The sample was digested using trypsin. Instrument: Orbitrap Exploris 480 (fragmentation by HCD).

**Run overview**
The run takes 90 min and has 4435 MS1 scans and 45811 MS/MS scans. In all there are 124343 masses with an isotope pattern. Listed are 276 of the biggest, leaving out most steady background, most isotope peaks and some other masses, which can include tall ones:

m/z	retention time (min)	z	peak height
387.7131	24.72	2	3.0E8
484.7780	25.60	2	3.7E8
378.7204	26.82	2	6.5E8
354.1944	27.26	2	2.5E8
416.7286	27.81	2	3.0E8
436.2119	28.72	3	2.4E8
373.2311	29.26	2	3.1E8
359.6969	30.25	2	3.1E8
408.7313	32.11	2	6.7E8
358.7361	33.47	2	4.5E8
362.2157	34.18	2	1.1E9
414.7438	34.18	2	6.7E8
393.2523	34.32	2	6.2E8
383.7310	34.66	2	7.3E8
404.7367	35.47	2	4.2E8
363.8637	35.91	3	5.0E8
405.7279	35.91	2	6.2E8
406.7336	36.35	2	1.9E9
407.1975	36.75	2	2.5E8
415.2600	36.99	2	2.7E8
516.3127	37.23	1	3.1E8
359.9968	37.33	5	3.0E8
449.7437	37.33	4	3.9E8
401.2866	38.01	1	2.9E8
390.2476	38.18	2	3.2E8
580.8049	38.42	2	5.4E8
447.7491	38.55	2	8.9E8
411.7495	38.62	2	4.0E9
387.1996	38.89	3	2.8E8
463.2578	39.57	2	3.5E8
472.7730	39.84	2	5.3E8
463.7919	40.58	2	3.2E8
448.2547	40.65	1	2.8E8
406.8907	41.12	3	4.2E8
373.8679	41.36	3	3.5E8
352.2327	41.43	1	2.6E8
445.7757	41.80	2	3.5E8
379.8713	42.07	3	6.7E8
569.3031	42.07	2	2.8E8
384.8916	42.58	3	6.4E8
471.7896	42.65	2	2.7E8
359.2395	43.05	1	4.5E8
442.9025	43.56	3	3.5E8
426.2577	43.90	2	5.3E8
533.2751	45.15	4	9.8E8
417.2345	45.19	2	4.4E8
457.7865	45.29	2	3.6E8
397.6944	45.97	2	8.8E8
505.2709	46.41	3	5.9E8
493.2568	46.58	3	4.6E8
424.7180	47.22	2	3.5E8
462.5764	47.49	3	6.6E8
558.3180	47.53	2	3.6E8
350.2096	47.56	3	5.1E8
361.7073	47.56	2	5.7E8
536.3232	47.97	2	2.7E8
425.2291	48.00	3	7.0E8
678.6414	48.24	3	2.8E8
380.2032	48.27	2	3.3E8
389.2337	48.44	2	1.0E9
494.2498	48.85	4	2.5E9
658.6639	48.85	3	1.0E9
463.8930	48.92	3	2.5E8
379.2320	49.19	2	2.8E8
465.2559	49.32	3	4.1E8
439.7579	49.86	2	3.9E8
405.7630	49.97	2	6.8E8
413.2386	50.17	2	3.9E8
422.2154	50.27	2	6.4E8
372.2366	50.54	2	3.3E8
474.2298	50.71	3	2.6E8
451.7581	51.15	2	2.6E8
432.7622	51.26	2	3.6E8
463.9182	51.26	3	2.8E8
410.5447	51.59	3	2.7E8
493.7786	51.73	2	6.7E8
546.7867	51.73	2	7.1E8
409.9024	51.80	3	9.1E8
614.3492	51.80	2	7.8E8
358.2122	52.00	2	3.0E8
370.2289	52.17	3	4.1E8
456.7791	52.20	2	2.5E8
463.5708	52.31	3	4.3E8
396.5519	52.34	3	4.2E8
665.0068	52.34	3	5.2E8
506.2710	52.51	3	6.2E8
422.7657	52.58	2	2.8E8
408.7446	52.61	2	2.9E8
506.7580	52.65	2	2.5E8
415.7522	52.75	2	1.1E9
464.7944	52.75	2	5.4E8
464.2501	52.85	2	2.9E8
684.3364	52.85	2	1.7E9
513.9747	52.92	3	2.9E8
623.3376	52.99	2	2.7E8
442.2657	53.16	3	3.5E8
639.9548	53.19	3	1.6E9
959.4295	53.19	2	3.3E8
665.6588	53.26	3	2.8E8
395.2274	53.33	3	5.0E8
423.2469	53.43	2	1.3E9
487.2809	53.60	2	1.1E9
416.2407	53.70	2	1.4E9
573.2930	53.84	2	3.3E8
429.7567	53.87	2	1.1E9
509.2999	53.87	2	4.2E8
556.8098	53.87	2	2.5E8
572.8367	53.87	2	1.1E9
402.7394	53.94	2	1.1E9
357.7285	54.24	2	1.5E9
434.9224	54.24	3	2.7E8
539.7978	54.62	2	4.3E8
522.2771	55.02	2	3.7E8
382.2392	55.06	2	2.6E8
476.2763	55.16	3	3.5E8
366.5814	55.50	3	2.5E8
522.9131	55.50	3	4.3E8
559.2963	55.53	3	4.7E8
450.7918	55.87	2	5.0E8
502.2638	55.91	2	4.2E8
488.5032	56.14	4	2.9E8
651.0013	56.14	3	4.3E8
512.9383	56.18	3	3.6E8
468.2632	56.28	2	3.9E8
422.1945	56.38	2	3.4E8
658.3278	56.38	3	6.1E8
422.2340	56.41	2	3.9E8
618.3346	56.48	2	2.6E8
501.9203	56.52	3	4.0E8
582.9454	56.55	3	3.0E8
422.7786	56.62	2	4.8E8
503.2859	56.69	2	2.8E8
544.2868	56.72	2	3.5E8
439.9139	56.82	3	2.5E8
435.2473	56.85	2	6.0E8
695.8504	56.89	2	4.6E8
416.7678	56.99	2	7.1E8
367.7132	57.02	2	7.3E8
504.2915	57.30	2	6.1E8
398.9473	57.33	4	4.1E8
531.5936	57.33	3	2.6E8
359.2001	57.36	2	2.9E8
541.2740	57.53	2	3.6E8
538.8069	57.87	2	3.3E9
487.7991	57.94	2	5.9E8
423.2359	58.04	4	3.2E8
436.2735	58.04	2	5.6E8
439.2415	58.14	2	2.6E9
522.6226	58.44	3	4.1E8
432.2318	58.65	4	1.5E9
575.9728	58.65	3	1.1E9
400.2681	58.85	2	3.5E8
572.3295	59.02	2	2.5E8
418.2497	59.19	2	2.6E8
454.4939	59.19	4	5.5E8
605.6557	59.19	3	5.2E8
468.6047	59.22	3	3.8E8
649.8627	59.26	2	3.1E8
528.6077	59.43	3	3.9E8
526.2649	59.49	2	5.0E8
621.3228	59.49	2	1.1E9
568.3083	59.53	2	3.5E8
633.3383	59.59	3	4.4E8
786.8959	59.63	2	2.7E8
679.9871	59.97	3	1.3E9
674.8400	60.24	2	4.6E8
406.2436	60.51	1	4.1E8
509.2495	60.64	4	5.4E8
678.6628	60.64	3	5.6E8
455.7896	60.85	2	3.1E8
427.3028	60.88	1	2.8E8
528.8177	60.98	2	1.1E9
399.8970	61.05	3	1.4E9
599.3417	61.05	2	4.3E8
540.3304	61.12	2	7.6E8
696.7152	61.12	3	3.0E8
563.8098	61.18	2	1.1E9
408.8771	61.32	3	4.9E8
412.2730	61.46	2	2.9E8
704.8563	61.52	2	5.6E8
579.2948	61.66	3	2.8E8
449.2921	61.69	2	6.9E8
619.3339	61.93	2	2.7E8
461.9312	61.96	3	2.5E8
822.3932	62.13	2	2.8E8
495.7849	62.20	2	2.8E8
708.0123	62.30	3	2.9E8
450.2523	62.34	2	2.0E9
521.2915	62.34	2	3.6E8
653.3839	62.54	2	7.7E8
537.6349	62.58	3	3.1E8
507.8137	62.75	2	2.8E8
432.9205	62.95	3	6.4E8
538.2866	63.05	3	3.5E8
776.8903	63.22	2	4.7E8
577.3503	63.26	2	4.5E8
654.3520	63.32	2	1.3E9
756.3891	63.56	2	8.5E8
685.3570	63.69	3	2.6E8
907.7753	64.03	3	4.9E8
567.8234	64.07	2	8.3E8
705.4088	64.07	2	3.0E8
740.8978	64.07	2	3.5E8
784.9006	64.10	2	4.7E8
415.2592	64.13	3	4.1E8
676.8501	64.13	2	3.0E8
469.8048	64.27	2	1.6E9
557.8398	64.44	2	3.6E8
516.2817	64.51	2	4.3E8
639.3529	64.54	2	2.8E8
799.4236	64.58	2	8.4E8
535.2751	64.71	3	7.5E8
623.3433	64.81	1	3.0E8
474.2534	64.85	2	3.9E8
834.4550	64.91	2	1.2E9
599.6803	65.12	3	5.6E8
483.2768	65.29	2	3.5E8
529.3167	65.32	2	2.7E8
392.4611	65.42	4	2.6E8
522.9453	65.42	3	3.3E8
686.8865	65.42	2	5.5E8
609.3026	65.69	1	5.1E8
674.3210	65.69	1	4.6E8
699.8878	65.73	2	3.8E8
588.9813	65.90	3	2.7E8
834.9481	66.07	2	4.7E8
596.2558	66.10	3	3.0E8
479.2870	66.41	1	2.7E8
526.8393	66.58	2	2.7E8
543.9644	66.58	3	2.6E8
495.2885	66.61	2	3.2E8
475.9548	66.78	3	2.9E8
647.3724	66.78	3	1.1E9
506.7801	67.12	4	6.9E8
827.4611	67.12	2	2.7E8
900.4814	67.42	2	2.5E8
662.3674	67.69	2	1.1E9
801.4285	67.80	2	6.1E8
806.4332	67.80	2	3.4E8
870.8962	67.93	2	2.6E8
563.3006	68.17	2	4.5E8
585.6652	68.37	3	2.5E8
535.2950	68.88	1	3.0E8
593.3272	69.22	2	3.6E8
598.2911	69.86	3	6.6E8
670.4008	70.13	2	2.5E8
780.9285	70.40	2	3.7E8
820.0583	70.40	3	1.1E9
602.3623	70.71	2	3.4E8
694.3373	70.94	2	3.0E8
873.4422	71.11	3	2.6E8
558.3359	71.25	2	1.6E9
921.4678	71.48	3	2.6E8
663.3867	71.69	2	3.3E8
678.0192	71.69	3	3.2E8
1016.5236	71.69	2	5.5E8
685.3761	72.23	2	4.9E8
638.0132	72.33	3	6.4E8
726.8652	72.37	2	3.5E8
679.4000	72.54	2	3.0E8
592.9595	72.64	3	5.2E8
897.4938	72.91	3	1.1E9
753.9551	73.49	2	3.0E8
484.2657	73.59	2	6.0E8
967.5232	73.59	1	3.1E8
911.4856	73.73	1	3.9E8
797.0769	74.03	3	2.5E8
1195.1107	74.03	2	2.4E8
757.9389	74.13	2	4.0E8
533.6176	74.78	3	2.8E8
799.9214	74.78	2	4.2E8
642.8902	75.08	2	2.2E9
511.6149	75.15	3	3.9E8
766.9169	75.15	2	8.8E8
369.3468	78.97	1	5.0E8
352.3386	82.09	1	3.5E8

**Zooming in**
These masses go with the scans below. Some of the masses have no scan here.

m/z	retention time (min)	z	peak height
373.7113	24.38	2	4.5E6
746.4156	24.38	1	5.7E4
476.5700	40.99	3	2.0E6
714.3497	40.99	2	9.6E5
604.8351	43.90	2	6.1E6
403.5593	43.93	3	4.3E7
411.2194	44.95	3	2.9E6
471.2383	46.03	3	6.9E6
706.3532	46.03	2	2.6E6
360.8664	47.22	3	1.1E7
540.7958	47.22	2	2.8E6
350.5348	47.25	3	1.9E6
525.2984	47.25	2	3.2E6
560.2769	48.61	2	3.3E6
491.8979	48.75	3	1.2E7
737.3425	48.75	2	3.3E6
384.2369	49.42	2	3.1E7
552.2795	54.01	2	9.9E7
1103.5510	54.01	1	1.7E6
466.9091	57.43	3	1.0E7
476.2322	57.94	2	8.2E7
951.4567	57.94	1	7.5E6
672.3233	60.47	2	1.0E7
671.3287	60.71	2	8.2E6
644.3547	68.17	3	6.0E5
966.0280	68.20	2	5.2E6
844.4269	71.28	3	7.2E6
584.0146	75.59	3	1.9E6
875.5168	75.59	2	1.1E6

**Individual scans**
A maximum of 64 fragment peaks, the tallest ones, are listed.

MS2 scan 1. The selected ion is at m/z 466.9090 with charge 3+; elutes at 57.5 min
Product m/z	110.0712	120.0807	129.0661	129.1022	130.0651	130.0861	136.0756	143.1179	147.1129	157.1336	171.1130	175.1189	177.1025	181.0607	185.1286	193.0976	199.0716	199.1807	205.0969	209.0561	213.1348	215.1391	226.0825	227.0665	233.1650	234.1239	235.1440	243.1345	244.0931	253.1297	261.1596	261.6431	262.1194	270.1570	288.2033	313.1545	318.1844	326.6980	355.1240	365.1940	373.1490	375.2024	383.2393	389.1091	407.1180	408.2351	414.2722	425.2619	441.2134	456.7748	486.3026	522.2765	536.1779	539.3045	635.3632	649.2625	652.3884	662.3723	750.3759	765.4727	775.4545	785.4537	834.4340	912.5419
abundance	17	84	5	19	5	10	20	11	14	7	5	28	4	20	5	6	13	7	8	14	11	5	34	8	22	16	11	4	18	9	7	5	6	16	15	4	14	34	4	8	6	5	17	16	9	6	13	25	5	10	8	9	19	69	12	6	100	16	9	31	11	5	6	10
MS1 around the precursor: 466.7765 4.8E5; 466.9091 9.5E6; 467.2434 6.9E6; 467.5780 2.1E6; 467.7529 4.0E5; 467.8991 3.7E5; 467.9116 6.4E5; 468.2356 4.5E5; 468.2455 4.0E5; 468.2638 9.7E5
Labelled peaks:
y1+ 175.1189
y2+ 288.2033
y3+ 425.2619
y3++ 213.1348
y4+ 539.3045
y4++ 270.1570
y5+ 652.3884
y5++ 326.6980
y6+ 765.4727
y6++ 383.2393
y7+ 912.5419
y7++ 456.7748
b2+ 244.0931
y3-NH3+ 408.2351
y4-NH3+ 522.2765
y4-NH3++ 261.6431
y5-NH3+ 635.3632
y5-NH3++ 318.1844
b2-H2O+ 226.0825
b2-NH3+ 227.0665
b3-H2O+ 355.1240
internal FI-CO 233.1650
internal NF-CO 234.1239
internal FI 261.1596
internal NF 262.1194
internal LNH 365.1940
internal NFI 375.2024
imm. H 110.0712
imm. F 120.0807
Best candidate: ENENFILNHLR
Confidence in the match: 99%
Next best: none

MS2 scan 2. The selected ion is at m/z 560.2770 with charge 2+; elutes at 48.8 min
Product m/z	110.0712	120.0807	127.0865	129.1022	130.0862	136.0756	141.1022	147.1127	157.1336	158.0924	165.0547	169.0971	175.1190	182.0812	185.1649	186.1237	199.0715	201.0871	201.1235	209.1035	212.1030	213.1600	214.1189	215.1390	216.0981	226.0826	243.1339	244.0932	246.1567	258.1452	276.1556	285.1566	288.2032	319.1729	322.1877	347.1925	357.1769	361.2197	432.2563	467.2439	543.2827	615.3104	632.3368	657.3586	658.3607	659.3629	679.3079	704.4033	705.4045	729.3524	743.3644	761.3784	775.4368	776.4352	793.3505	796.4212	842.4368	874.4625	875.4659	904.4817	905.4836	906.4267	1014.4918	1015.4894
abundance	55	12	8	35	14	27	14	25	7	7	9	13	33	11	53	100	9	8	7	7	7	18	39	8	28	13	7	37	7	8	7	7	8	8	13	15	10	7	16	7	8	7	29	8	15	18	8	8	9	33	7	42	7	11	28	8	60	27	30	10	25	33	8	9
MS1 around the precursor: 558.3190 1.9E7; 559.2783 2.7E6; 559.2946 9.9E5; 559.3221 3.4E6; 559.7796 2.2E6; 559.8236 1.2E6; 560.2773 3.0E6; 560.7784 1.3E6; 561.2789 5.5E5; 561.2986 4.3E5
Labelled peaks:
y1+ 175.1190
y2+ 288.2032
y5+ 679.3079
y6+ 793.3505
y7+ 906.4267
b2+ 214.1189
y1-NH3+ 158.0924
y5-CH4SO+ 615.3104
y6-CH4SO+ 729.3524
y7-CH4SO+ 842.4368
a2+ 186.1237
internal LNE 357.1769
Best candidate: NVLNEDM[+15.9949]IR
Confidence in the match: 99%
Next best: none

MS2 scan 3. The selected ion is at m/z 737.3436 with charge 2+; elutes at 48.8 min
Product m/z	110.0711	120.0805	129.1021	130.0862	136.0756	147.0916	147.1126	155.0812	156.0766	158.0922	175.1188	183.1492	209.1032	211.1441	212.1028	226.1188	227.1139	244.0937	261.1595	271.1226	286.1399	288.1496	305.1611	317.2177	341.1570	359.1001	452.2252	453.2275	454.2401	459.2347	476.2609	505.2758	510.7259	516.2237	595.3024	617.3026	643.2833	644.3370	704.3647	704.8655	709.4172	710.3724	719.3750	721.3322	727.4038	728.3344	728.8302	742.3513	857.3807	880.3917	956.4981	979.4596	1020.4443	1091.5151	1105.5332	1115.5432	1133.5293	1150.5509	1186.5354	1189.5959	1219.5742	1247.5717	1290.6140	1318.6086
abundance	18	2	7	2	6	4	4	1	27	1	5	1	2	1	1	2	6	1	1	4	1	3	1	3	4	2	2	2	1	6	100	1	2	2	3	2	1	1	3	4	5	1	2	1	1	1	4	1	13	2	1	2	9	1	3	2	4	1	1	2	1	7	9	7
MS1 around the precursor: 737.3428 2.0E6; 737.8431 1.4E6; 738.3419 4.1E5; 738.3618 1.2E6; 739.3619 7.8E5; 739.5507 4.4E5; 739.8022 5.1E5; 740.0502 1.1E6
Labelled peaks:
y1+ 156.0766
y2+ 227.1139
y3+ 341.1570
y4+ 454.2401
y5+ 617.3026
y10+ 1186.5354
b2+ 288.1496
b5+ 643.2833
b6+ 742.3513
b7+ 857.3807
b8+ 1020.4443
b8++ 510.7259
b9+ 1133.5293
b10+ 1247.5717
b11+ 1318.6086
y2-H2O+ 209.1032
b2-NH3+ 271.1226
a9+ 1105.5332
a10+ 1219.5742
a11+ 1290.6140
precursor-H2O++ 728.3344
precursor-NH3++ 728.8302
imm. H 110.0711
imm. Y 136.0756
Best candidate: MRPEEVDYINAH
Confidence in the match: 99%
Next best: none

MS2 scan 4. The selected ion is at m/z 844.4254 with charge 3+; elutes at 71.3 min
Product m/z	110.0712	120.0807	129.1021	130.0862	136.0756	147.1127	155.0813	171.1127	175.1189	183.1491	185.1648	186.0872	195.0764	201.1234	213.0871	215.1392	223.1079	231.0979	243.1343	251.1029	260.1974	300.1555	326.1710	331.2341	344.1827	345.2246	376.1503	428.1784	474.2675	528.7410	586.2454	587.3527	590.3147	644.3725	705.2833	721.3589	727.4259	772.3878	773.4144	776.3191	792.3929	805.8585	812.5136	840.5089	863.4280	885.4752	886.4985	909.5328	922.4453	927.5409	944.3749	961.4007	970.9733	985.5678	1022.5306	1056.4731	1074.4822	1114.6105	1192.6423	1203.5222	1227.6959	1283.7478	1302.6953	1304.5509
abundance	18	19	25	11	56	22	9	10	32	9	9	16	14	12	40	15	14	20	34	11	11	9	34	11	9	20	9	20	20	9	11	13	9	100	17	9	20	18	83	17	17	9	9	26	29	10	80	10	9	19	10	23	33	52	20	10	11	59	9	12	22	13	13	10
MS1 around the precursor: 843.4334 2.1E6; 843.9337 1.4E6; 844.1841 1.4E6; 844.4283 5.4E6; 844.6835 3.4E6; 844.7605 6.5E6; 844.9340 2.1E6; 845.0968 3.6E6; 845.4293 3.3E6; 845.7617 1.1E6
Labelled peaks:
y1+ 175.1189
y3+ 345.2246
y4+ 474.2675
y5+ 587.3527
y6+ 644.3725
y7+ 773.4144
y8+ 886.4985
y9+ 985.5678
y10+ 1114.6105
y11+ 1227.6959
b2+ 231.0979
b3+ 344.1827
b2-H2O+ 213.0871
b3-H2O+ 326.1710
internal GL 171.1127
internal NA 186.0872
internal TI 215.1392
internal IE 243.1343
internal LEG 300.1555
internal PTND 428.1784
internal PTNDYN 705.2833
imm. Y 136.0756
Best candidate: ETIPTNDYNAGQIEVLEGLEAVR
Confidence in the match: 99%
Next best: none

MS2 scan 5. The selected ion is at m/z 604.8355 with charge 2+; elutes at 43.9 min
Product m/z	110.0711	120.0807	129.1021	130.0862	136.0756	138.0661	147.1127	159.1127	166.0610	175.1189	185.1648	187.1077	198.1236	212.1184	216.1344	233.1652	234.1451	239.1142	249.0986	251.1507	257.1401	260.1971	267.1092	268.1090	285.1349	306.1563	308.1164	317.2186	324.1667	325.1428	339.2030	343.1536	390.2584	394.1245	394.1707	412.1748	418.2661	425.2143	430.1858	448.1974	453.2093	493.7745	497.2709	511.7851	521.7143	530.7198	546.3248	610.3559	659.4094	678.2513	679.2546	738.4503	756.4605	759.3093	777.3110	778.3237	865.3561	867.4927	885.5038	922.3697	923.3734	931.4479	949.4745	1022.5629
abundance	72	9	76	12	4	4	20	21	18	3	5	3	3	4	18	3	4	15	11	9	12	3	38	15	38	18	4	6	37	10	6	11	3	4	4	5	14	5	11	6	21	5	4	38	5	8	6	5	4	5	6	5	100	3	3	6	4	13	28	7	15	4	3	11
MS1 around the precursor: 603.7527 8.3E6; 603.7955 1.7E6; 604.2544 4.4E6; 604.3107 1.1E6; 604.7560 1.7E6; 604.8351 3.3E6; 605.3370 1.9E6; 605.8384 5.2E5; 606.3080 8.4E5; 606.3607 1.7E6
Labelled peaks:
y1+ 147.1127
y2+ 260.1971
y3+ 317.2186
y4+ 418.2661
y5+ 546.3248
y6+ 659.4094
y7+ 756.4605
y8+ 885.5038
y9+ 1022.5629
y9++ 511.7851
b2+ 187.1077
b3+ 324.1667
b4+ 453.2093
b9+ 949.4745
y1-H2O+ 129.1021
y1-NH3+ 130.0862
y7-H2O+ 738.4503
y8-H2O+ 867.4927
b3-H2O+ 306.1563
a2+ 159.1127
a4+ 425.2143
internal HE-CO 239.1142
internal HE-H2O 249.0986
internal HE 267.1092
internal PLQ 339.2030
internal PLQTG 497.2709
internal PLQTGL 610.3559
imm. H 110.0711
Best candidate: SVHEPLQTGLK
Confidence in the match: 99%
Next best: none

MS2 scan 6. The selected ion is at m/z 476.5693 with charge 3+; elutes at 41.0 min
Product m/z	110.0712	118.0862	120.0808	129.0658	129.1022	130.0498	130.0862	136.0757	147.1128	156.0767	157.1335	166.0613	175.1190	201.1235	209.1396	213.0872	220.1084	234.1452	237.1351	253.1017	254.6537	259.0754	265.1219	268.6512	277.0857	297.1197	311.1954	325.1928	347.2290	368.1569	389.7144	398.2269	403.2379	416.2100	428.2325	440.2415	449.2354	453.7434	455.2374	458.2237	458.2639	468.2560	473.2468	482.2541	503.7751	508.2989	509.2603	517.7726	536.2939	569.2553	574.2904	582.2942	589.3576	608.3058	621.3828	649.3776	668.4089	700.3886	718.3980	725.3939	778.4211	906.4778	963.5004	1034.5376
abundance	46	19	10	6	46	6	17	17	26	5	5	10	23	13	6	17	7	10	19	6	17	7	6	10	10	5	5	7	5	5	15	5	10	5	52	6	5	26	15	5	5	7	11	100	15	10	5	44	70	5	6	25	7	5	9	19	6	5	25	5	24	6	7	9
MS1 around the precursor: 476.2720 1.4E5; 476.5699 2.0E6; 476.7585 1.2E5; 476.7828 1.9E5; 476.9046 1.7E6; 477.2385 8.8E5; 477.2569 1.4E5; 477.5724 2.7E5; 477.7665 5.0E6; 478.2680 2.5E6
Labelled peaks:
y1+ 118.0862
y2+ 265.1219
b4+ 536.2939
b4++ 268.6512
b5+ 649.3776
b5++ 325.1928
b6+ 778.4211
b6++ 389.7144
b7+ 906.4778
b7++ 453.7434
b8+ 963.5004
b8++ 482.2541
b9+ 1034.5376
b9++ 517.7726
b10++ 582.2942
y2-CH4SO+ 201.1235
y5-CH4SO+ 458.2237
b8-H2O++ 473.2468
b9-NH3++ 509.2603
a4+ 508.2989
a5+ 621.3828
precursor-CH4SO+++ 455.2374
internal GA 129.0658
internal EM[+15.9949]-H2O 259.0754
internal EM[+15.9949] 277.0857
imm. H 110.0712
Best candidate: IREHIEQGAEM[+15.9949]V
Confidence in the match: 99%
Next best: none

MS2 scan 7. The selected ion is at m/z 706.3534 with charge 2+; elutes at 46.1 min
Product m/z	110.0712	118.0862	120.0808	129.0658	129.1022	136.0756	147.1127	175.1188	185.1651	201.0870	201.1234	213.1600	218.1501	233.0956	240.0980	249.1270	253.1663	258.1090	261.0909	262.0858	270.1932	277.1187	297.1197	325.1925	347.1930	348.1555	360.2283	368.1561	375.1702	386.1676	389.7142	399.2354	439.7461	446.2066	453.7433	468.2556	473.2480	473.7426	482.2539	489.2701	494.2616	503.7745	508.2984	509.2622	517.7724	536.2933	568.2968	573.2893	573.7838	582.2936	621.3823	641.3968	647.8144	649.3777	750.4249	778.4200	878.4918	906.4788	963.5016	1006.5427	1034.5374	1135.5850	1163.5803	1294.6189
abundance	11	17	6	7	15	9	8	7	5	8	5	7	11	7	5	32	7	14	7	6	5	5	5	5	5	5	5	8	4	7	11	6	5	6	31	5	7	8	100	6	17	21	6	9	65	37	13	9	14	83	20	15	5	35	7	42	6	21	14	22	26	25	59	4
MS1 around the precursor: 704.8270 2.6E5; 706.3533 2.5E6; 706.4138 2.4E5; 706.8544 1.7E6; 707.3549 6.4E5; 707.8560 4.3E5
Against scan 6, the neutral mass is about 15.99 Da lighter. Recurring here: scan 6's b7+, b7++, b8+, b8++, b9+, b9++, b10++ and y1+. Shifted by that mass: that scan's y2+ to 249.1270.
Labelled peaks:
y1+ 118.0862
y2+ 249.1270
b2+ 270.1932
b3+ 399.2354
b4+ 536.2933
b5+ 649.3777
b6+ 778.4200
b6++ 389.7142
b7+ 906.4788
b7++ 453.7433
b8+ 963.5016
b8++ 482.2539
b9+ 1034.5374
b9++ 517.7724
b10+ 1163.5803
b10++ 582.2936
b11+ 1294.6189
b11++ 647.8144
b2-NH3+ 253.1663
b8-H2O++ 473.2480
b8-NH3++ 473.7426
b9-NH3++ 509.2622
b10-H2O++ 573.2893
b10-NH3++ 573.7838
a4+ 508.2984
a5+ 621.3823
a6+ 750.4249
a9+ 1006.5427
a10+ 1135.5850
internal GA 129.0658
internal AE 201.0870
internal EM-CO 233.0956
internal EQ-H2O 240.0980
internal EQ 258.1090
internal EM 261.0909
internal EQGA 386.1676
imm. H 110.0712
Best candidate: IREHIEQGAEMV
Confidence in the match: 99%
Next best: none

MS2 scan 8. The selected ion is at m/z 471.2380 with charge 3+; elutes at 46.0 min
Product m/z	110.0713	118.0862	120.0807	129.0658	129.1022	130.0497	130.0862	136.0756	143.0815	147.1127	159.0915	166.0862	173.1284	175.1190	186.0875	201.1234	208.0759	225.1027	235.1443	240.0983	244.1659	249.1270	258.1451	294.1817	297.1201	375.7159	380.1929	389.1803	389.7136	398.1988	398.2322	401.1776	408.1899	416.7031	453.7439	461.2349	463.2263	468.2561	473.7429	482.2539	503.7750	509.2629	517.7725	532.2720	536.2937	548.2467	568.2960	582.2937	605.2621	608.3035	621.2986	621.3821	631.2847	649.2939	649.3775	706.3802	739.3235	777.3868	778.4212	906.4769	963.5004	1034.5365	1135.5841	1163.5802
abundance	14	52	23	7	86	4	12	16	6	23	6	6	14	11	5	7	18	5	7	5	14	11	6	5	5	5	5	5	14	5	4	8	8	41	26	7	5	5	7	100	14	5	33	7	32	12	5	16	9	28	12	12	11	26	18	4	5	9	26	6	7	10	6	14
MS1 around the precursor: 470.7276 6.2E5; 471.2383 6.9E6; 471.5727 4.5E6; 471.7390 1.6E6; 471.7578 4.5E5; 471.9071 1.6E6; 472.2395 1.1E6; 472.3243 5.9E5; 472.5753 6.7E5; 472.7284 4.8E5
Same neutral mass as scan 7, in a different charge state and at about the same time. The peaks in common include scan 7's b8+, b8++, b9+, b9++, b10+, b10++, y1+ and y2+.
Labelled peaks:
y1+ 118.0862
y2+ 249.1270
b4+ 536.2937
b5+ 649.3775
b6+ 778.4212
b6++ 389.7136
b7+ 906.4769
b7++ 453.7439
b8+ 963.5004
b8++ 482.2539
b9+ 1034.5365
b9++ 517.7725
b10+ 1163.5802
b10++ 582.2937
b8-NH3++ 473.7429
b9-NH3++ 509.2629
a5+ 621.3821
a10+ 1135.5841
internal GA 129.0658
internal QG 186.0875
internal EHI 380.1929
imm. H 110.0713
Best candidate: IREHIEQGAEMV
Confidence in the match: 99%
Next best: none

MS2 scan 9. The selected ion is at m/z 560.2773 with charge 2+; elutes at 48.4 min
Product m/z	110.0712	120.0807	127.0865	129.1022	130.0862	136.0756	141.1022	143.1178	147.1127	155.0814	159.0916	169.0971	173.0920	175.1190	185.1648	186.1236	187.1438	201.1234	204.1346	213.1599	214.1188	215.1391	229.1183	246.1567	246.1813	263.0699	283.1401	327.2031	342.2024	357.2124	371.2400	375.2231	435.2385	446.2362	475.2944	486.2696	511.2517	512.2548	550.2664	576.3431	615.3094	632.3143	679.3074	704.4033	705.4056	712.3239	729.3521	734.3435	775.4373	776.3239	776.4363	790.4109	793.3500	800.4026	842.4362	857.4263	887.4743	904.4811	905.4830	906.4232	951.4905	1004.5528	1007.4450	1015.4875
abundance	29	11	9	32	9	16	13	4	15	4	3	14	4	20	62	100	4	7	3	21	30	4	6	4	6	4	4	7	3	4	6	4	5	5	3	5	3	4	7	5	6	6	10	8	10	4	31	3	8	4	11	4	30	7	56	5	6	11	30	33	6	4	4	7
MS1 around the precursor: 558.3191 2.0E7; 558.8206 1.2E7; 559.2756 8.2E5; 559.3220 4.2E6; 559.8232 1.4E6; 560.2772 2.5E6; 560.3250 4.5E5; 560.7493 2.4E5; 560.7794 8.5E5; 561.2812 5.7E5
The same precursor as scan 2 and at about the same time. The peaks in common include that scan's b2+, y1+, y5+ and y6+.
Labelled peaks:
y1+ 175.1190
y3+ 435.2385
y4+ 550.2664
y5+ 679.3074
y6+ 793.3500
b2+ 214.1188
b3+ 327.2031
y3-CH4SO+ 371.2400
y4-CH4SO+ 486.2696
y5-CH4SO+ 615.3094
y6-CH4SO+ 729.3521
y6-NH3+ 776.3239
y7-CH4SO+ 842.4362
a2+ 186.1236
Best candidate: NVLNEDM[+15.9949]IR
Confidence in the match: 99%
Next best: none

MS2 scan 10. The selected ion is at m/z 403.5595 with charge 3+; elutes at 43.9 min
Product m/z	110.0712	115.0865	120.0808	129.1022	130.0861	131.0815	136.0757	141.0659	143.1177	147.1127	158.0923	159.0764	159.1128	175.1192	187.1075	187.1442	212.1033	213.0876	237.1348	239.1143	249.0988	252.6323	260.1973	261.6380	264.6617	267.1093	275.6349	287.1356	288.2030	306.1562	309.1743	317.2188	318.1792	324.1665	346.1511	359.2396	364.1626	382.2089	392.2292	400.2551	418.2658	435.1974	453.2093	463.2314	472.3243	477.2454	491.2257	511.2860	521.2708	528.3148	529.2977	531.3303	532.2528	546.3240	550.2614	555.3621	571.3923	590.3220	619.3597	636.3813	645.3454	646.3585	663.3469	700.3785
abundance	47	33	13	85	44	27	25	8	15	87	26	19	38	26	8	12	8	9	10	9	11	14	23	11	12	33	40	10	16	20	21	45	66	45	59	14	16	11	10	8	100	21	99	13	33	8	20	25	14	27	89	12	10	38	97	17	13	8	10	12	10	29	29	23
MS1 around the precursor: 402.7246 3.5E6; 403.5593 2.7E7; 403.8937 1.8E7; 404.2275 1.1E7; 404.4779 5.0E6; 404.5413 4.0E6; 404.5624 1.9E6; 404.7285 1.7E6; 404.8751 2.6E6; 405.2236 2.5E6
The same neutral mass as scan 5, in a different charge state and at about the same time. Recurring here: that scan's b2+, b3+, b4+, y1+, y2+, y3+, y4+ and y5+.
Labelled peaks:
y1+ 147.1127
y2+ 260.1973
y3+ 317.2188
y3++ 159.1128
y4+ 418.2658
y5+ 546.3240
b2+ 187.1075
b3+ 324.1665
b4+ 453.2093
b5+ 550.2614
b5++ 275.6349
b6+ 663.3469
y1-H2O+ 129.1022
y1-NH3+ 130.0861
y4-H2O+ 400.2551
y5-H2O+ 528.3148
y5-NH3+ 529.2977
y5-H2O++ 264.6617
b3-H2O+ 306.1562
b4-H2O+ 435.1974
b5-H2O+ 532.2528
internal TG-CO 131.0815
internal TG-H2O 141.0659
internal TG 159.0764
internal VH 237.1348
internal HE-CO 239.1143
internal HE-H2O 249.0988
internal HE 267.1093
internal QTG 287.1356
internal HEP-H2O 346.1511
internal HEP 364.1626
internal VHEP 463.2314
internal HEPL 477.2454
imm. H 110.0712
Best candidate: SVHEPLQTGLK
Confidence in the match: 99%
Next best: none

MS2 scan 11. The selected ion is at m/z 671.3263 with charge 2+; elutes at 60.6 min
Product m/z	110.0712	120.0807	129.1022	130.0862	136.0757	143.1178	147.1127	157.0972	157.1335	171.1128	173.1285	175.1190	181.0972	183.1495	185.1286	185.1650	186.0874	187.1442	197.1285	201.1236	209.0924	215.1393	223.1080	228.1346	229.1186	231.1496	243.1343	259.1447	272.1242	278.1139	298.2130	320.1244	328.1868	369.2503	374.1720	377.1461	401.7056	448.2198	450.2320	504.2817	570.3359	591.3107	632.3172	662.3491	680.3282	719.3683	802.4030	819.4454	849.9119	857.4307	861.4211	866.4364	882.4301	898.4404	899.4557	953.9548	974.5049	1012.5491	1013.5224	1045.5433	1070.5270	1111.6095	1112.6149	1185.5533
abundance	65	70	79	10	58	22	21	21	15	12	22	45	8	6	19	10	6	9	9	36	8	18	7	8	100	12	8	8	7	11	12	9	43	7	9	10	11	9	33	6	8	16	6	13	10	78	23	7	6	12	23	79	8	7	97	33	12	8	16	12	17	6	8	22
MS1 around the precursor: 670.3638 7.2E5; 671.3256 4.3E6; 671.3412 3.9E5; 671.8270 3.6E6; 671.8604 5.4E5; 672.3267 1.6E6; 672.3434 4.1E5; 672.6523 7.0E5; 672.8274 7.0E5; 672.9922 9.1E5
Labelled peaks:
y1+ 175.1190
y4+ 504.2817
y5+ 591.3107
y6+ 662.3491
y7+ 719.3683
y8+ 866.4364
y10+ 1070.5270
y11+ 1185.5533
b2+ 157.0972
b3+ 272.1242
a2+ 129.1022
internal DGF 320.1244
imm. F 120.0807
Best candidate: GVDGFFGASSIER
Confidence in the match: 99%
Next best: none

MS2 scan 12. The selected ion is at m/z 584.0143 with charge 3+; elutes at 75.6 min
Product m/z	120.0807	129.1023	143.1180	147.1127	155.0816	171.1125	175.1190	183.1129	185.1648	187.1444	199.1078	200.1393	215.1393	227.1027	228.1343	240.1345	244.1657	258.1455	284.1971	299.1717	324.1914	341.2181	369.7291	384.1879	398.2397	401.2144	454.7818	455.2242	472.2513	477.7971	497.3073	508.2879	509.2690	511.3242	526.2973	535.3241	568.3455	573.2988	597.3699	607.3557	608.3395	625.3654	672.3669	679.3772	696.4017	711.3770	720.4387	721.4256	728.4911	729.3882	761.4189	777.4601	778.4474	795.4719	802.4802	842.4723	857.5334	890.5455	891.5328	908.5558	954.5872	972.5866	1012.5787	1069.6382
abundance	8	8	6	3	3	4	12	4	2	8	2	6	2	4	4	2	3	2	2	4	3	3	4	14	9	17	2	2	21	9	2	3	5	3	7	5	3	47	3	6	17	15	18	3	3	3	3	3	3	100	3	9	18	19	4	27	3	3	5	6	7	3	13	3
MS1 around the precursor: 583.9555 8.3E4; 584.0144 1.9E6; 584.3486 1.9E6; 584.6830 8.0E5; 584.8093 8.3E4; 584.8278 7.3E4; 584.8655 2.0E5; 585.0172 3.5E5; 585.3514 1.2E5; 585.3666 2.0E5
Labelled peaks:
y1+ 175.1190
y3+ 401.2144
y4+ 472.2513
y5+ 573.2988
y6+ 672.3669
y7+ 729.3882
y8+ 842.4723
y10+ 1012.5787
b2+ 228.1343
b3+ 341.2181
b5+ 526.2973
b6+ 625.3654
b8+ 795.4719
b9+ 908.5558
y3-NH3+ 384.1879
y4-NH3+ 455.2242
y7-H2O+ 711.3770
y14-H2O++ 696.4017
y16-H2O++ 802.4802
b3-NH3+ 324.1914
b5-H2O+ 508.2879
b5-NH3+ 509.2690
b6-H2O+ 607.3557
b6-NH3+ 608.3395
b7-H2O+ 720.4387
b7-NH3+ 721.4256
b8-H2O+ 777.4601
b8-NH3+ 778.4474
b9-H2O+ 890.5455
b9-NH3+ 891.5328
a2+ 200.1393
a6+ 597.3699
internal LG-CO 143.1180
internal LG 171.1125
internal PE-CO 199.1078
internal PE 227.1027
internal GVT-H2O 240.1345
internal GVT 258.1455
internal VLA 284.1971
internal LAN 299.1717
internal VLAN 398.2397
Best candidate: QVLANVLGILGVTAPER
Confidence in the match: 99%
Next best: none

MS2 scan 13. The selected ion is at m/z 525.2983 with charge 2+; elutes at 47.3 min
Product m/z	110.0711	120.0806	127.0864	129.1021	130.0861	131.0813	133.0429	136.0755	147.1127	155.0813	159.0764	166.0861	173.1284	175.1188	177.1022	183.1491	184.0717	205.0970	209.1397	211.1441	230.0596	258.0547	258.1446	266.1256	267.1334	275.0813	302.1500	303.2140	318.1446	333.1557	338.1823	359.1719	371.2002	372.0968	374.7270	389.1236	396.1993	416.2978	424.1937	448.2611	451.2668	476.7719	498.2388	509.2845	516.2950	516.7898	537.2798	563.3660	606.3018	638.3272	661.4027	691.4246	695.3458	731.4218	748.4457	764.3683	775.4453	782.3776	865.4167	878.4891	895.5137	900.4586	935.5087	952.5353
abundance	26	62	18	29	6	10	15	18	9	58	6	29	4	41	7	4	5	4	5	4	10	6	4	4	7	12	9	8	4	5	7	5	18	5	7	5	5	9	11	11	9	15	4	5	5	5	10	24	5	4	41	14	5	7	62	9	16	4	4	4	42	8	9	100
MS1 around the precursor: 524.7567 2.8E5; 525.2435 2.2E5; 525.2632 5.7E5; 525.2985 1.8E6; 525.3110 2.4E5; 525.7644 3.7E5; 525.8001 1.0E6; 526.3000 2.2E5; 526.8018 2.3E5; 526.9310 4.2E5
Labelled peaks:
y1+ 175.1188
y2+ 303.2140
y3+ 416.2978
y4+ 563.3660
y5+ 691.4246
y6+ 748.4457
y6++ 374.7270
y7+ 895.5137
y7++ 448.2611
y8+ 952.5353
y8++ 476.7719
b2+ 155.0813
b3+ 302.1500
b4+ 359.1719
y6-NH3+ 731.4218
y7-NH3+ 878.4891
y8-NH3+ 935.5087
a2+ 127.0864
precursor-H2O++ 516.2950
precursor-NH3++ 516.7898
internal GF-CO 177.1022
internal GF 205.0970
internal FGQ 333.1557
imm. F 120.0806
Best candidate: PGFGQFIKR
Confidence in the match: 99%
Next best: none

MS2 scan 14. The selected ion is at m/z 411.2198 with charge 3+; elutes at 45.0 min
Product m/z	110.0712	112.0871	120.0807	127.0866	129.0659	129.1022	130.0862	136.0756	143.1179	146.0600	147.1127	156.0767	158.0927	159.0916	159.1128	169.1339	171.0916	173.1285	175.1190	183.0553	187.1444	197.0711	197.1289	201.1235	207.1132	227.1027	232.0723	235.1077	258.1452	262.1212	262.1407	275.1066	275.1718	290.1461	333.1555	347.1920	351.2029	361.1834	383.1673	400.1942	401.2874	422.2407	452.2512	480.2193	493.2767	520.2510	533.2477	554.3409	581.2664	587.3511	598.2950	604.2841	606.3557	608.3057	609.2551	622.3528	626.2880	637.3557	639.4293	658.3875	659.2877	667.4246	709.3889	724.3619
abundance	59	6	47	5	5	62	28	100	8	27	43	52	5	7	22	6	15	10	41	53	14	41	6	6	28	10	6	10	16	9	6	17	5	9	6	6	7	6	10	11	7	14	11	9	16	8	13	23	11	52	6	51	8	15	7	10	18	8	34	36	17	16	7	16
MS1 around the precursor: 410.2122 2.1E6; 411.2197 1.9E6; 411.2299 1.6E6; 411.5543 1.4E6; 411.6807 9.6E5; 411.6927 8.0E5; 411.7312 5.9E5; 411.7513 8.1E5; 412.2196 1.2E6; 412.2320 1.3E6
Labelled peaks:
y1+ 147.1127
y2+ 275.1718
y3+ 422.2407
y4+ 493.2767
y5+ 606.3557
b3+ 400.1942
b5+ 626.2880
y1-H2O+ 129.1022
y1-NH3+ 130.0862
y2-NH3+ 258.1452
b3-NH3+ 383.1673
b4-NH3+ 480.2193
b6-H2O++ 361.1834
a5+ 598.2950
imm. R-NH3 112.0871
imm. F 120.0807
Best candidate: QRDPELAFQK
Confidence in the match: 99%
Next best: none
Looks chimeric with: NSGLTGFK (2+, m/z 412.22): y3+ 351.2029, y4+ 452.2512, y6+ 622.3528, y7+ 709.3889

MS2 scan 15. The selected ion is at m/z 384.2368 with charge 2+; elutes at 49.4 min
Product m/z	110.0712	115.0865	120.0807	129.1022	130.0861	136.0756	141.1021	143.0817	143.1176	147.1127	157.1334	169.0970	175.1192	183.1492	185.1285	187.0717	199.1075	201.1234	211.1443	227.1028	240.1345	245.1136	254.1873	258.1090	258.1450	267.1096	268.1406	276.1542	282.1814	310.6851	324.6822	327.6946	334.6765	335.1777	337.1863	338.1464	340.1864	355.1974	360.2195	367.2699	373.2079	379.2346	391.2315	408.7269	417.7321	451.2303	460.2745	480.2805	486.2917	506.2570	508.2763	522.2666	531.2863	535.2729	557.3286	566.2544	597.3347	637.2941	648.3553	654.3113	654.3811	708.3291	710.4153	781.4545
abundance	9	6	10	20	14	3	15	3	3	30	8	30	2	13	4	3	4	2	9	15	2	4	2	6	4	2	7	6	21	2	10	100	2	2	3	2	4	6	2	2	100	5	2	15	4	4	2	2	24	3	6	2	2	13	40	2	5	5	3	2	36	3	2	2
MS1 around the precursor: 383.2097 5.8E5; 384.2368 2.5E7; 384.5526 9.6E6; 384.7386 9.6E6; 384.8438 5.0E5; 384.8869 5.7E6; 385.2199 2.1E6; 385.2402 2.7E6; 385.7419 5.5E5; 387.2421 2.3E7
Labelled peaks:
y1+ 147.1127
y2+ 276.1542
y3+ 373.2079
y4+ 486.2917
y5+ 557.3286
y6+ 654.3811
y6++ 327.6946
b2+ 211.1443
b3+ 282.1814
y1-H2O+ 129.1022
y1-NH3+ 130.0861
y2-H2O+ 258.1450
y3-H2O+ 355.1974
a2+ 183.1492
a3+ 254.1873
internal PA-CO 141.1021
internal AL-CO 157.1334
internal PA 169.0970
internal AL 185.1285
internal PE-CO 199.1075
internal PE 227.1028
internal LPE 340.1864
internal PALP 379.2346
internal PALPE 508.2763
Best candidate: LPALPEK
Confidence in the match: 95%
Next best: none

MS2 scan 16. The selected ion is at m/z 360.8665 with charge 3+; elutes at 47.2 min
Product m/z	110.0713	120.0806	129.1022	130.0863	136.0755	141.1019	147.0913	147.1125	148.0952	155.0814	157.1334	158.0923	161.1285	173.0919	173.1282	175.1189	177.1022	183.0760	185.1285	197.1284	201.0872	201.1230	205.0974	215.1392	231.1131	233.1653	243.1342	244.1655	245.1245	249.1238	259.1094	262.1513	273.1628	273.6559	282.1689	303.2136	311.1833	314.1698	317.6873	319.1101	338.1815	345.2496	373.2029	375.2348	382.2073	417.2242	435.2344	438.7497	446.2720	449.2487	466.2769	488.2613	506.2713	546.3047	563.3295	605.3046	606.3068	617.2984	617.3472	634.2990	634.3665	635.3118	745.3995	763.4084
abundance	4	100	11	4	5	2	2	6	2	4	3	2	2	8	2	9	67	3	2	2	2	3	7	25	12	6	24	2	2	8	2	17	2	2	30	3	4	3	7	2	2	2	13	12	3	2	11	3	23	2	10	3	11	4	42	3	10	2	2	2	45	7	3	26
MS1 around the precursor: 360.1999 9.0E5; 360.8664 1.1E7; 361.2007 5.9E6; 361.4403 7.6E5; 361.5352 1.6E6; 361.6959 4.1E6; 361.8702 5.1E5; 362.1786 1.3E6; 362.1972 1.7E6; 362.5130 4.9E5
Labelled peaks:
y1+ 147.1125
y2+ 303.2136
y3+ 466.2769
y4+ 563.3295
y4++ 282.1689
y5+ 634.3665
y5++ 317.6873
y6+ 763.4084
y6++ 382.2073
y7++ 438.7497
b2+ 205.0974
y1-H2O+ 129.1022
y1-NH3+ 130.0863
y3-NH3+ 449.2487
y4-NH3+ 546.3047
y4-NH3++ 273.6559
y6-H2O+ 745.3995
y6-H2O++ 373.2029
a2+ 177.1022
internal EA-CO 173.0919
internal EA-H2O 183.0760
internal EA 201.0872
internal IE-CO 215.1392
internal IE 243.1342
internal IEA 314.1698
internal PYR 417.2242
internal APYR 488.2613
imm. F 120.0806
imm. Y 136.0755
Best candidate: GFIEAPYRK
Confidence in the match: 99%
Next best: none

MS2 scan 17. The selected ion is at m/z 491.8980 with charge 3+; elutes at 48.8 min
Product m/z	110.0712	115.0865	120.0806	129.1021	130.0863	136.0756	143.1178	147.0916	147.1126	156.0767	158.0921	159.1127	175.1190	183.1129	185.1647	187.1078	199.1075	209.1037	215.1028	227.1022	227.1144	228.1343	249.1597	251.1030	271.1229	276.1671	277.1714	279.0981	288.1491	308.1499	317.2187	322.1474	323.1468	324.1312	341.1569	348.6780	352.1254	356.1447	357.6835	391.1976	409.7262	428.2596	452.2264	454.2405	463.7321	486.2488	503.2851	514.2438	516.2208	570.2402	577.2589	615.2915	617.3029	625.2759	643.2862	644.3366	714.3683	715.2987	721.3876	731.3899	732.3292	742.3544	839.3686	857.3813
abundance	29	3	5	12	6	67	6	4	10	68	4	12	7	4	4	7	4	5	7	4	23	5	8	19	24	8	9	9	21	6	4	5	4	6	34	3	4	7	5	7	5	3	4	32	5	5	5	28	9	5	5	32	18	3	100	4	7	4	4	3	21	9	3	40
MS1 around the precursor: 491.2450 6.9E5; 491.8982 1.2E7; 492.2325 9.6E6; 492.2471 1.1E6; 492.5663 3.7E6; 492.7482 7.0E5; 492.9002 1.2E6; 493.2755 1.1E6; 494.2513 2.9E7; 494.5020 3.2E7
The same neutral mass as scan 3, in a different charge state and at about the same time. The peaks in common include scan 3's b5+, b6+, b7+, y1+, y2+, y3+, y4+ and y5+.
Labelled peaks:
y1+ 156.0767
y2+ 227.1144
y3+ 341.1569
y4+ 454.2405
y5+ 617.3029
y6+ 732.3292
b2+ 288.1491
b4+ 514.2438
b5+ 643.2862
b5++ 322.1474
b6+ 742.3544
b7+ 857.3813
y2-H2O+ 209.1037
y3-H2O+ 323.1468
y3-NH3+ 324.1312
y6-NH3+ 715.2987
b2-NH3+ 271.1229
b5-H2O+ 625.2759
b7-H2O+ 839.3686
a4+ 486.2488
a5+ 615.2915
internal VD-CO 187.1078
internal PE-CO 199.1075
internal VD 215.1028
internal PE 227.1022
internal IN 228.1343
internal DY-CO 251.1030
internal DY 279.0981
internal PEE 356.1447
internal YIN 391.1976
internal PEEVD 570.2402
imm. H 110.0712
imm. Y 136.0756
Best candidate: MRPEEVDYINAH
Confidence in the match: 99%
Next best: none

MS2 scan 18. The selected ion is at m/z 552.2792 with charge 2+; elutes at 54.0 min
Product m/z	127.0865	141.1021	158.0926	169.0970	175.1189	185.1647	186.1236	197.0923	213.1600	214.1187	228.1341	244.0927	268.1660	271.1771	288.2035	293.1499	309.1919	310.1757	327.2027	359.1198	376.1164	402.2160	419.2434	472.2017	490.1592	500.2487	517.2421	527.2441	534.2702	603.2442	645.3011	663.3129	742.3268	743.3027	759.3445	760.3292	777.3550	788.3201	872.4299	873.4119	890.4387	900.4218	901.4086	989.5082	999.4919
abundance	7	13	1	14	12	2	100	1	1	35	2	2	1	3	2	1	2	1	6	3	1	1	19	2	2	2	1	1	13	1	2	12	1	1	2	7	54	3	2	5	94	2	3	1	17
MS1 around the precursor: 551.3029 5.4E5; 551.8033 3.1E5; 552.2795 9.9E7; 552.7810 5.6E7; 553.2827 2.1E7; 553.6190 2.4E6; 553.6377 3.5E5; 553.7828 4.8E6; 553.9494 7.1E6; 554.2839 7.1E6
Against scan 2, the neutral mass is about 16.00 Da lighter. Recurring here: scan 2's b2+, y1+ and y2+. Moved by the same mass: scan 2's y5+ to 663.3129, y6+ to 777.3550, y7+ to 890.4387.
Labelled peaks:
y1+ 175.1189
y2+ 288.2035
y3+ 419.2434
y4+ 534.2702
y5+ 663.3129
y6+ 777.3550
y7+ 890.4387
y8+ 989.5082
b2+ 214.1187
b3+ 327.2027
y1-NH3+ 158.0926
y2-NH3+ 271.1771
y3-NH3+ 402.2160
y4-NH3+ 517.2421
y5-H2O+ 645.3011
y6-H2O+ 759.3445
y6-NH3+ 760.3292
y7-H2O+ 872.4299
y7-NH3+ 873.4119
b2-NH3+ 197.0923
b3-H2O+ 309.1919
b3-NH3+ 310.1757
a2+ 186.1236
internal VL-CO 185.1647
internal VL 213.1600
internal LN 228.1341
internal NE 244.0927
internal NED 359.1198
internal EDM 376.1164
internal LNED 472.2017
internal NEDM 490.1592
Best candidate: NVLNEDMIR
Confidence in the match: 99%
Next best: none

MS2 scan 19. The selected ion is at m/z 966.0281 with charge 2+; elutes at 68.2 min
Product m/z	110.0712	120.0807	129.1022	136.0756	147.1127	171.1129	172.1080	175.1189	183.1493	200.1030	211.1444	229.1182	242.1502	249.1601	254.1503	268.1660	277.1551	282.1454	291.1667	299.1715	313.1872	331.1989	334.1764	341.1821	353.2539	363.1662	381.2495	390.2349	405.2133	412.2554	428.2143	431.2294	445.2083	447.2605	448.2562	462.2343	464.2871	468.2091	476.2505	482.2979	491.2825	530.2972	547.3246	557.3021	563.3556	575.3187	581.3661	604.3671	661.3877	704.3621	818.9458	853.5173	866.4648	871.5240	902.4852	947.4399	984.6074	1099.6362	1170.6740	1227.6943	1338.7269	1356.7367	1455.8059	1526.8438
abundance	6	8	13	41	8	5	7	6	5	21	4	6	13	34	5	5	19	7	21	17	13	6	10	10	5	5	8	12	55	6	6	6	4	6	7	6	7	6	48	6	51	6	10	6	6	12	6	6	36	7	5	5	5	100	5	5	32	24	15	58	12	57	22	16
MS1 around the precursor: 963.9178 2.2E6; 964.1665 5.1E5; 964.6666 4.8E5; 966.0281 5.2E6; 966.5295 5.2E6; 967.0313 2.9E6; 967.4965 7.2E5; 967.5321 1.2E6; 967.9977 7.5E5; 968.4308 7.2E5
Labelled peaks:
y1+ 147.1127
y3+ 291.1667
y4+ 390.2349
y5+ 491.2825
y6+ 604.3671
y7+ 661.3877
y9+ 871.5240
y10+ 984.6074
y11+ 1099.6362
y12+ 1170.6740
y13+ 1227.6943
y14+ 1356.7367
y15+ 1455.8059
y16+ 1526.8438
b2+ 277.1551
b3+ 405.2133
b4+ 476.2505
b5+ 575.3187
b6+ 704.3621
b9+ 947.4399
y1-H2O+ 129.1022
y9-H2O+ 853.5173
y14-H2O+ 1338.7269
y17-H2O++ 818.9458
a2+ 249.1601
a4+ 448.2562
a5+ 547.3246
internal AV 171.1129
internal QA-CO 172.1080
internal LP-CO 183.1493
internal QA 200.1030
internal LP 211.1444
internal VE 229.1182
internal LQ 242.1502
internal PIG 268.1660
internal QAV 299.1715
internal LQA 313.1872
internal LPIG 381.2495
internal LQAV 412.2554
internal QAVE 428.2143
internal PIGIT 482.2979
internal PIGITV 581.3661
imm. Y 136.0756
Best candidate: YLQAVEGADLPIGITVGSK
Confidence in the match: 99%
Next best: none

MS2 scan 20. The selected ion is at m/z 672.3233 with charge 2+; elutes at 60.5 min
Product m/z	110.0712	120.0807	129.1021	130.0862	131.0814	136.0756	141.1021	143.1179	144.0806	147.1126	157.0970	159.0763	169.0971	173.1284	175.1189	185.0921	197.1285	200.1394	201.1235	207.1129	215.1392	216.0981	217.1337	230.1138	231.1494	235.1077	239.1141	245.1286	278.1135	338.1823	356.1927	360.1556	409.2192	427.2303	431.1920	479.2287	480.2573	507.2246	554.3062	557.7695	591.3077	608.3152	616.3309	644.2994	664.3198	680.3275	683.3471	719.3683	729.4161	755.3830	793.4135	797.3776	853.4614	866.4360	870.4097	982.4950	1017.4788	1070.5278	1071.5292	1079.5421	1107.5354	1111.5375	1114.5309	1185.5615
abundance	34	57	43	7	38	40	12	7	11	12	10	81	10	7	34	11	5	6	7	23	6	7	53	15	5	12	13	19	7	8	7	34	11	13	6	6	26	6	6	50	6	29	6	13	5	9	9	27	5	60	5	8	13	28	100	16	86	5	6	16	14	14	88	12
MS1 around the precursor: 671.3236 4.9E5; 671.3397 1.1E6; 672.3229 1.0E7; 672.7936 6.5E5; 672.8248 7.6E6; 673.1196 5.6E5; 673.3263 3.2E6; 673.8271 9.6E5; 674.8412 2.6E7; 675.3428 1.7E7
Labelled peaks:
y1+ 175.1189
y5+ 591.3077
y7+ 719.3683
y8+ 866.4360
y10+ 1070.5278
y11+ 1185.5615
b2+ 157.0970
a2+ 129.1021
imm. F 120.0807
y10+ 13C 1071.5292
Best candidate: GVDGFFGASSIER isolated at M+2
Confidence in the match: 70%
Next best: something unlisted (30%)

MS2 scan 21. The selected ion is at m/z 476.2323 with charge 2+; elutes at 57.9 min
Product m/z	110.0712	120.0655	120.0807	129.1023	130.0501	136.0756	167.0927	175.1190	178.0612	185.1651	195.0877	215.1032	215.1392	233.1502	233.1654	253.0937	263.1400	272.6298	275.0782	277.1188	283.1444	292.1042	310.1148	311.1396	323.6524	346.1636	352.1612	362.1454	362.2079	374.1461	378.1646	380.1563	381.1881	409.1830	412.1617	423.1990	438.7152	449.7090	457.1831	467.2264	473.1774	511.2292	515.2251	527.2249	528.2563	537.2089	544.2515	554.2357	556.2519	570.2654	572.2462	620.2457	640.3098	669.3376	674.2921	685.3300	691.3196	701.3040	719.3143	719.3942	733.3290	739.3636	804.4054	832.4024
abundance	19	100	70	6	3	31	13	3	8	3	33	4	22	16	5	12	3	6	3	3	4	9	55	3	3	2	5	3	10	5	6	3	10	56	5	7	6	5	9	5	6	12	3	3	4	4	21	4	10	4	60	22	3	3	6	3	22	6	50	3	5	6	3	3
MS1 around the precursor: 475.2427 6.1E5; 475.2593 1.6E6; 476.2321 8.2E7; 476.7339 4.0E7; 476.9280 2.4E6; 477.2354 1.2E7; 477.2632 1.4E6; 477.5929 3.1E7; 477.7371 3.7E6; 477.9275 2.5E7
Labelled peaks:
y1+ 120.0655
y2+ 233.1502
b2+ 195.0877
b3+ 310.1148
b4+ 409.1830
b5+ 572.2462
b6+ 719.3143
b7+ 832.4024
y2-H2O+ 215.1392
y3-H2O+ 362.2079
y6-H2O+ 739.3636
y7-H2O++ 438.7152
b3-H2O+ 292.1042
b5-H2O+ 554.2357
b6-H2O+ 701.3040
a2+ 167.0927
a4+ 381.1881
a5+ 544.2515
a6+ 691.3196
a7+ 804.4054
precursor-H2O++ 467.2264
internal DV 215.1032
internal HD 253.0937
internal VY 263.1400
internal YF-CO 283.1444
internal YF 311.1396
internal HDV 352.1612
internal DVY 378.1646
internal HDVY 515.2251
imm. H 110.0712
imm. F 120.0807
imm. Y 136.0756
Best candidate: GHDVYFLT
Confidence in the match: 99%
Next best: none

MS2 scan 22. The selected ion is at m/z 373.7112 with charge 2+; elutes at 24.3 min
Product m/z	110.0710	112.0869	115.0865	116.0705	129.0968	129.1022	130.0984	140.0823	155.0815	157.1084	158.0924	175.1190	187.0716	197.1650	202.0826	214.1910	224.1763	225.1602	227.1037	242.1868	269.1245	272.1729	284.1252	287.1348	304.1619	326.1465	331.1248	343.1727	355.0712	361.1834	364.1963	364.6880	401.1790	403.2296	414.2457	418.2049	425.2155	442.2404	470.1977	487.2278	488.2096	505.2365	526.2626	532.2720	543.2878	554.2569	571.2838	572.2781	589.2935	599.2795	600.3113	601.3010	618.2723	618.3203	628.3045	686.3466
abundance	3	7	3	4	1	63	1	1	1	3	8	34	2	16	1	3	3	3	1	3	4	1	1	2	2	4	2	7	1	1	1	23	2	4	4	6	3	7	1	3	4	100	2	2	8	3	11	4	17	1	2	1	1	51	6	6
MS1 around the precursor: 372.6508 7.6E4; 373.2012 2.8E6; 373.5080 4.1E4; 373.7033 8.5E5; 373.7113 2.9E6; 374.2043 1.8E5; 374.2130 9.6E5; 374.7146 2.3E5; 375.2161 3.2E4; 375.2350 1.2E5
Labelled peaks:
y1+ 175.1190
y2+ 304.1619
y3+ 361.1834
y4+ 418.2049
y5+ 505.2365
y6+ 618.3203
b2+ 242.1868
y1-H2O+ 157.1084
y1-NH3+ 158.0924
y2-NH3+ 287.1348
y3-H2O+ 343.1727
y4-NH3+ 401.1790
y5-H2O+ 487.2278
y5-NH3+ 488.2096
y6-H2O+ 600.3113
b2-H2O+ 224.1763
b2-NH3+ 225.1602
a2+ 214.1910
internal GE 187.0716
internal SGG 202.0826
internal SGGE 331.1248
imm. R-NH3 112.0869
Best candidate: KISGGER
Confidence in the match: 98%
Next best: none

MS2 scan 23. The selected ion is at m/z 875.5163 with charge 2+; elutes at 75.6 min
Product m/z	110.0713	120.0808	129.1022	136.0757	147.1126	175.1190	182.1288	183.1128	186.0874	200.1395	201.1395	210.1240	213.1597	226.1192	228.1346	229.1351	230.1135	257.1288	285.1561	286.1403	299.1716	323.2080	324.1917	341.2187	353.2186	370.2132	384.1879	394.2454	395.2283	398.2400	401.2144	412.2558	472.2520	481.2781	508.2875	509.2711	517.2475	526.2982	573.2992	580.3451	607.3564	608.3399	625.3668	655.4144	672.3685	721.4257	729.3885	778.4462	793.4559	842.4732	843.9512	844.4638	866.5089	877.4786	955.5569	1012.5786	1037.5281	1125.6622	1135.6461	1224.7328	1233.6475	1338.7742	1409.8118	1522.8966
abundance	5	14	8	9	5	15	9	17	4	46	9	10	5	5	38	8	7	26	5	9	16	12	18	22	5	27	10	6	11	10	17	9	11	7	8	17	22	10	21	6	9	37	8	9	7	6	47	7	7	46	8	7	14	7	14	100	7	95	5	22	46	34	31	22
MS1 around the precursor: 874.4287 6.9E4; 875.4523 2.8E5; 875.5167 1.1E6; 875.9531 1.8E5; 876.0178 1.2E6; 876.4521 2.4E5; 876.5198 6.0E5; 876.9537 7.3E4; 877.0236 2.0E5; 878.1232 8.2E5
Same neutral mass as scan 12, in a different charge state and at about the same time. The peaks in common include scan 12's y1+, y3+, y4+, y5+, y6+, y7+, y8+ and y10+.
Labelled peaks:
y1+ 175.1190
y3+ 401.2144
y4+ 472.2520
y5+ 573.2992
y6+ 672.3685
y7+ 729.3885
y8+ 842.4732
y9+ 955.5569
y10+ 1012.5786
y11+ 1125.6622
y12+ 1224.7328
y13+ 1338.7742
y14+ 1409.8118
y15+ 1522.8966
b2+ 228.1346
b3+ 341.2187
b4+ 412.2558
b5+ 526.2982
b6+ 625.3668
y3-NH3+ 384.1879
b2-H2O+ 210.1240
b3-H2O+ 323.2080
b3-NH3+ 324.1917
b4-H2O+ 394.2454
b4-NH3+ 395.2283
b5-H2O+ 508.2875
b5-NH3+ 509.2711
b6-H2O+ 607.3564
b6-NH3+ 608.3399
b7-NH3+ 721.4257
b8-NH3+ 778.4462
a2+ 200.1395
precursor-H2O++ 866.5089
internal AN 186.0874
internal VL 213.1597
internal ANV 285.1561
internal LAN 299.1716
internal VLAN 398.2400
Best candidate: QVLANVLGILGVTAPER
Confidence in the match: 99%
Next best: none

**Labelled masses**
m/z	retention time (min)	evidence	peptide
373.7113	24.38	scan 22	KISGGER
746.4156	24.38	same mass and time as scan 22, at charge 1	KISGGER
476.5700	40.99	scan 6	IREHIEQGAEM[+15.9949]V
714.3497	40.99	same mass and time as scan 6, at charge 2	IREHIEQGAEM[+15.9949]V
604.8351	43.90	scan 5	SVHEPLQTGLK
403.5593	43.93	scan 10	SVHEPLQTGLK
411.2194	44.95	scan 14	QRDPELAFQK
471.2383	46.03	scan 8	IREHIEQGAEMV
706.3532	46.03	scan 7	IREHIEQGAEMV
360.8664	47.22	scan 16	GFIEAPYRK
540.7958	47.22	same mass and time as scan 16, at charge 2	GFIEAPYRK
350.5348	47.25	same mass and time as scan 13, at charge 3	PGFGQFIKR
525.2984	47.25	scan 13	PGFGQFIKR
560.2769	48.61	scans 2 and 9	NVLNEDM[+15.9949]IR
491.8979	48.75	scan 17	MRPEEVDYINAH
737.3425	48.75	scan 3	MRPEEVDYINAH
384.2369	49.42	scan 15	LPALPEK
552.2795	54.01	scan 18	NVLNEDMIR
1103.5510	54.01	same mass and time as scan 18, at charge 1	NVLNEDMIR
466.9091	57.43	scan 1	ENENFILNHLR
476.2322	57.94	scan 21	GHDVYFLT
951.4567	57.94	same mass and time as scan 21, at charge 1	GHDVYFLT
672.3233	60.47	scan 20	GVDGFFGASSIER isolated at M+2 (uncertain)
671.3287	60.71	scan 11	GVDGFFGASSIER
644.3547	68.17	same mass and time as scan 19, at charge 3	YLQAVEGADLPIGITVGSK
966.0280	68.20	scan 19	YLQAVEGADLPIGITVGSK
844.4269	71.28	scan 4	ETIPTNDYNAGQIEVLEGLEAVR
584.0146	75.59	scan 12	QVLANVLGILGVTAPER
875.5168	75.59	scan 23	QVLANVLGILGVTAPER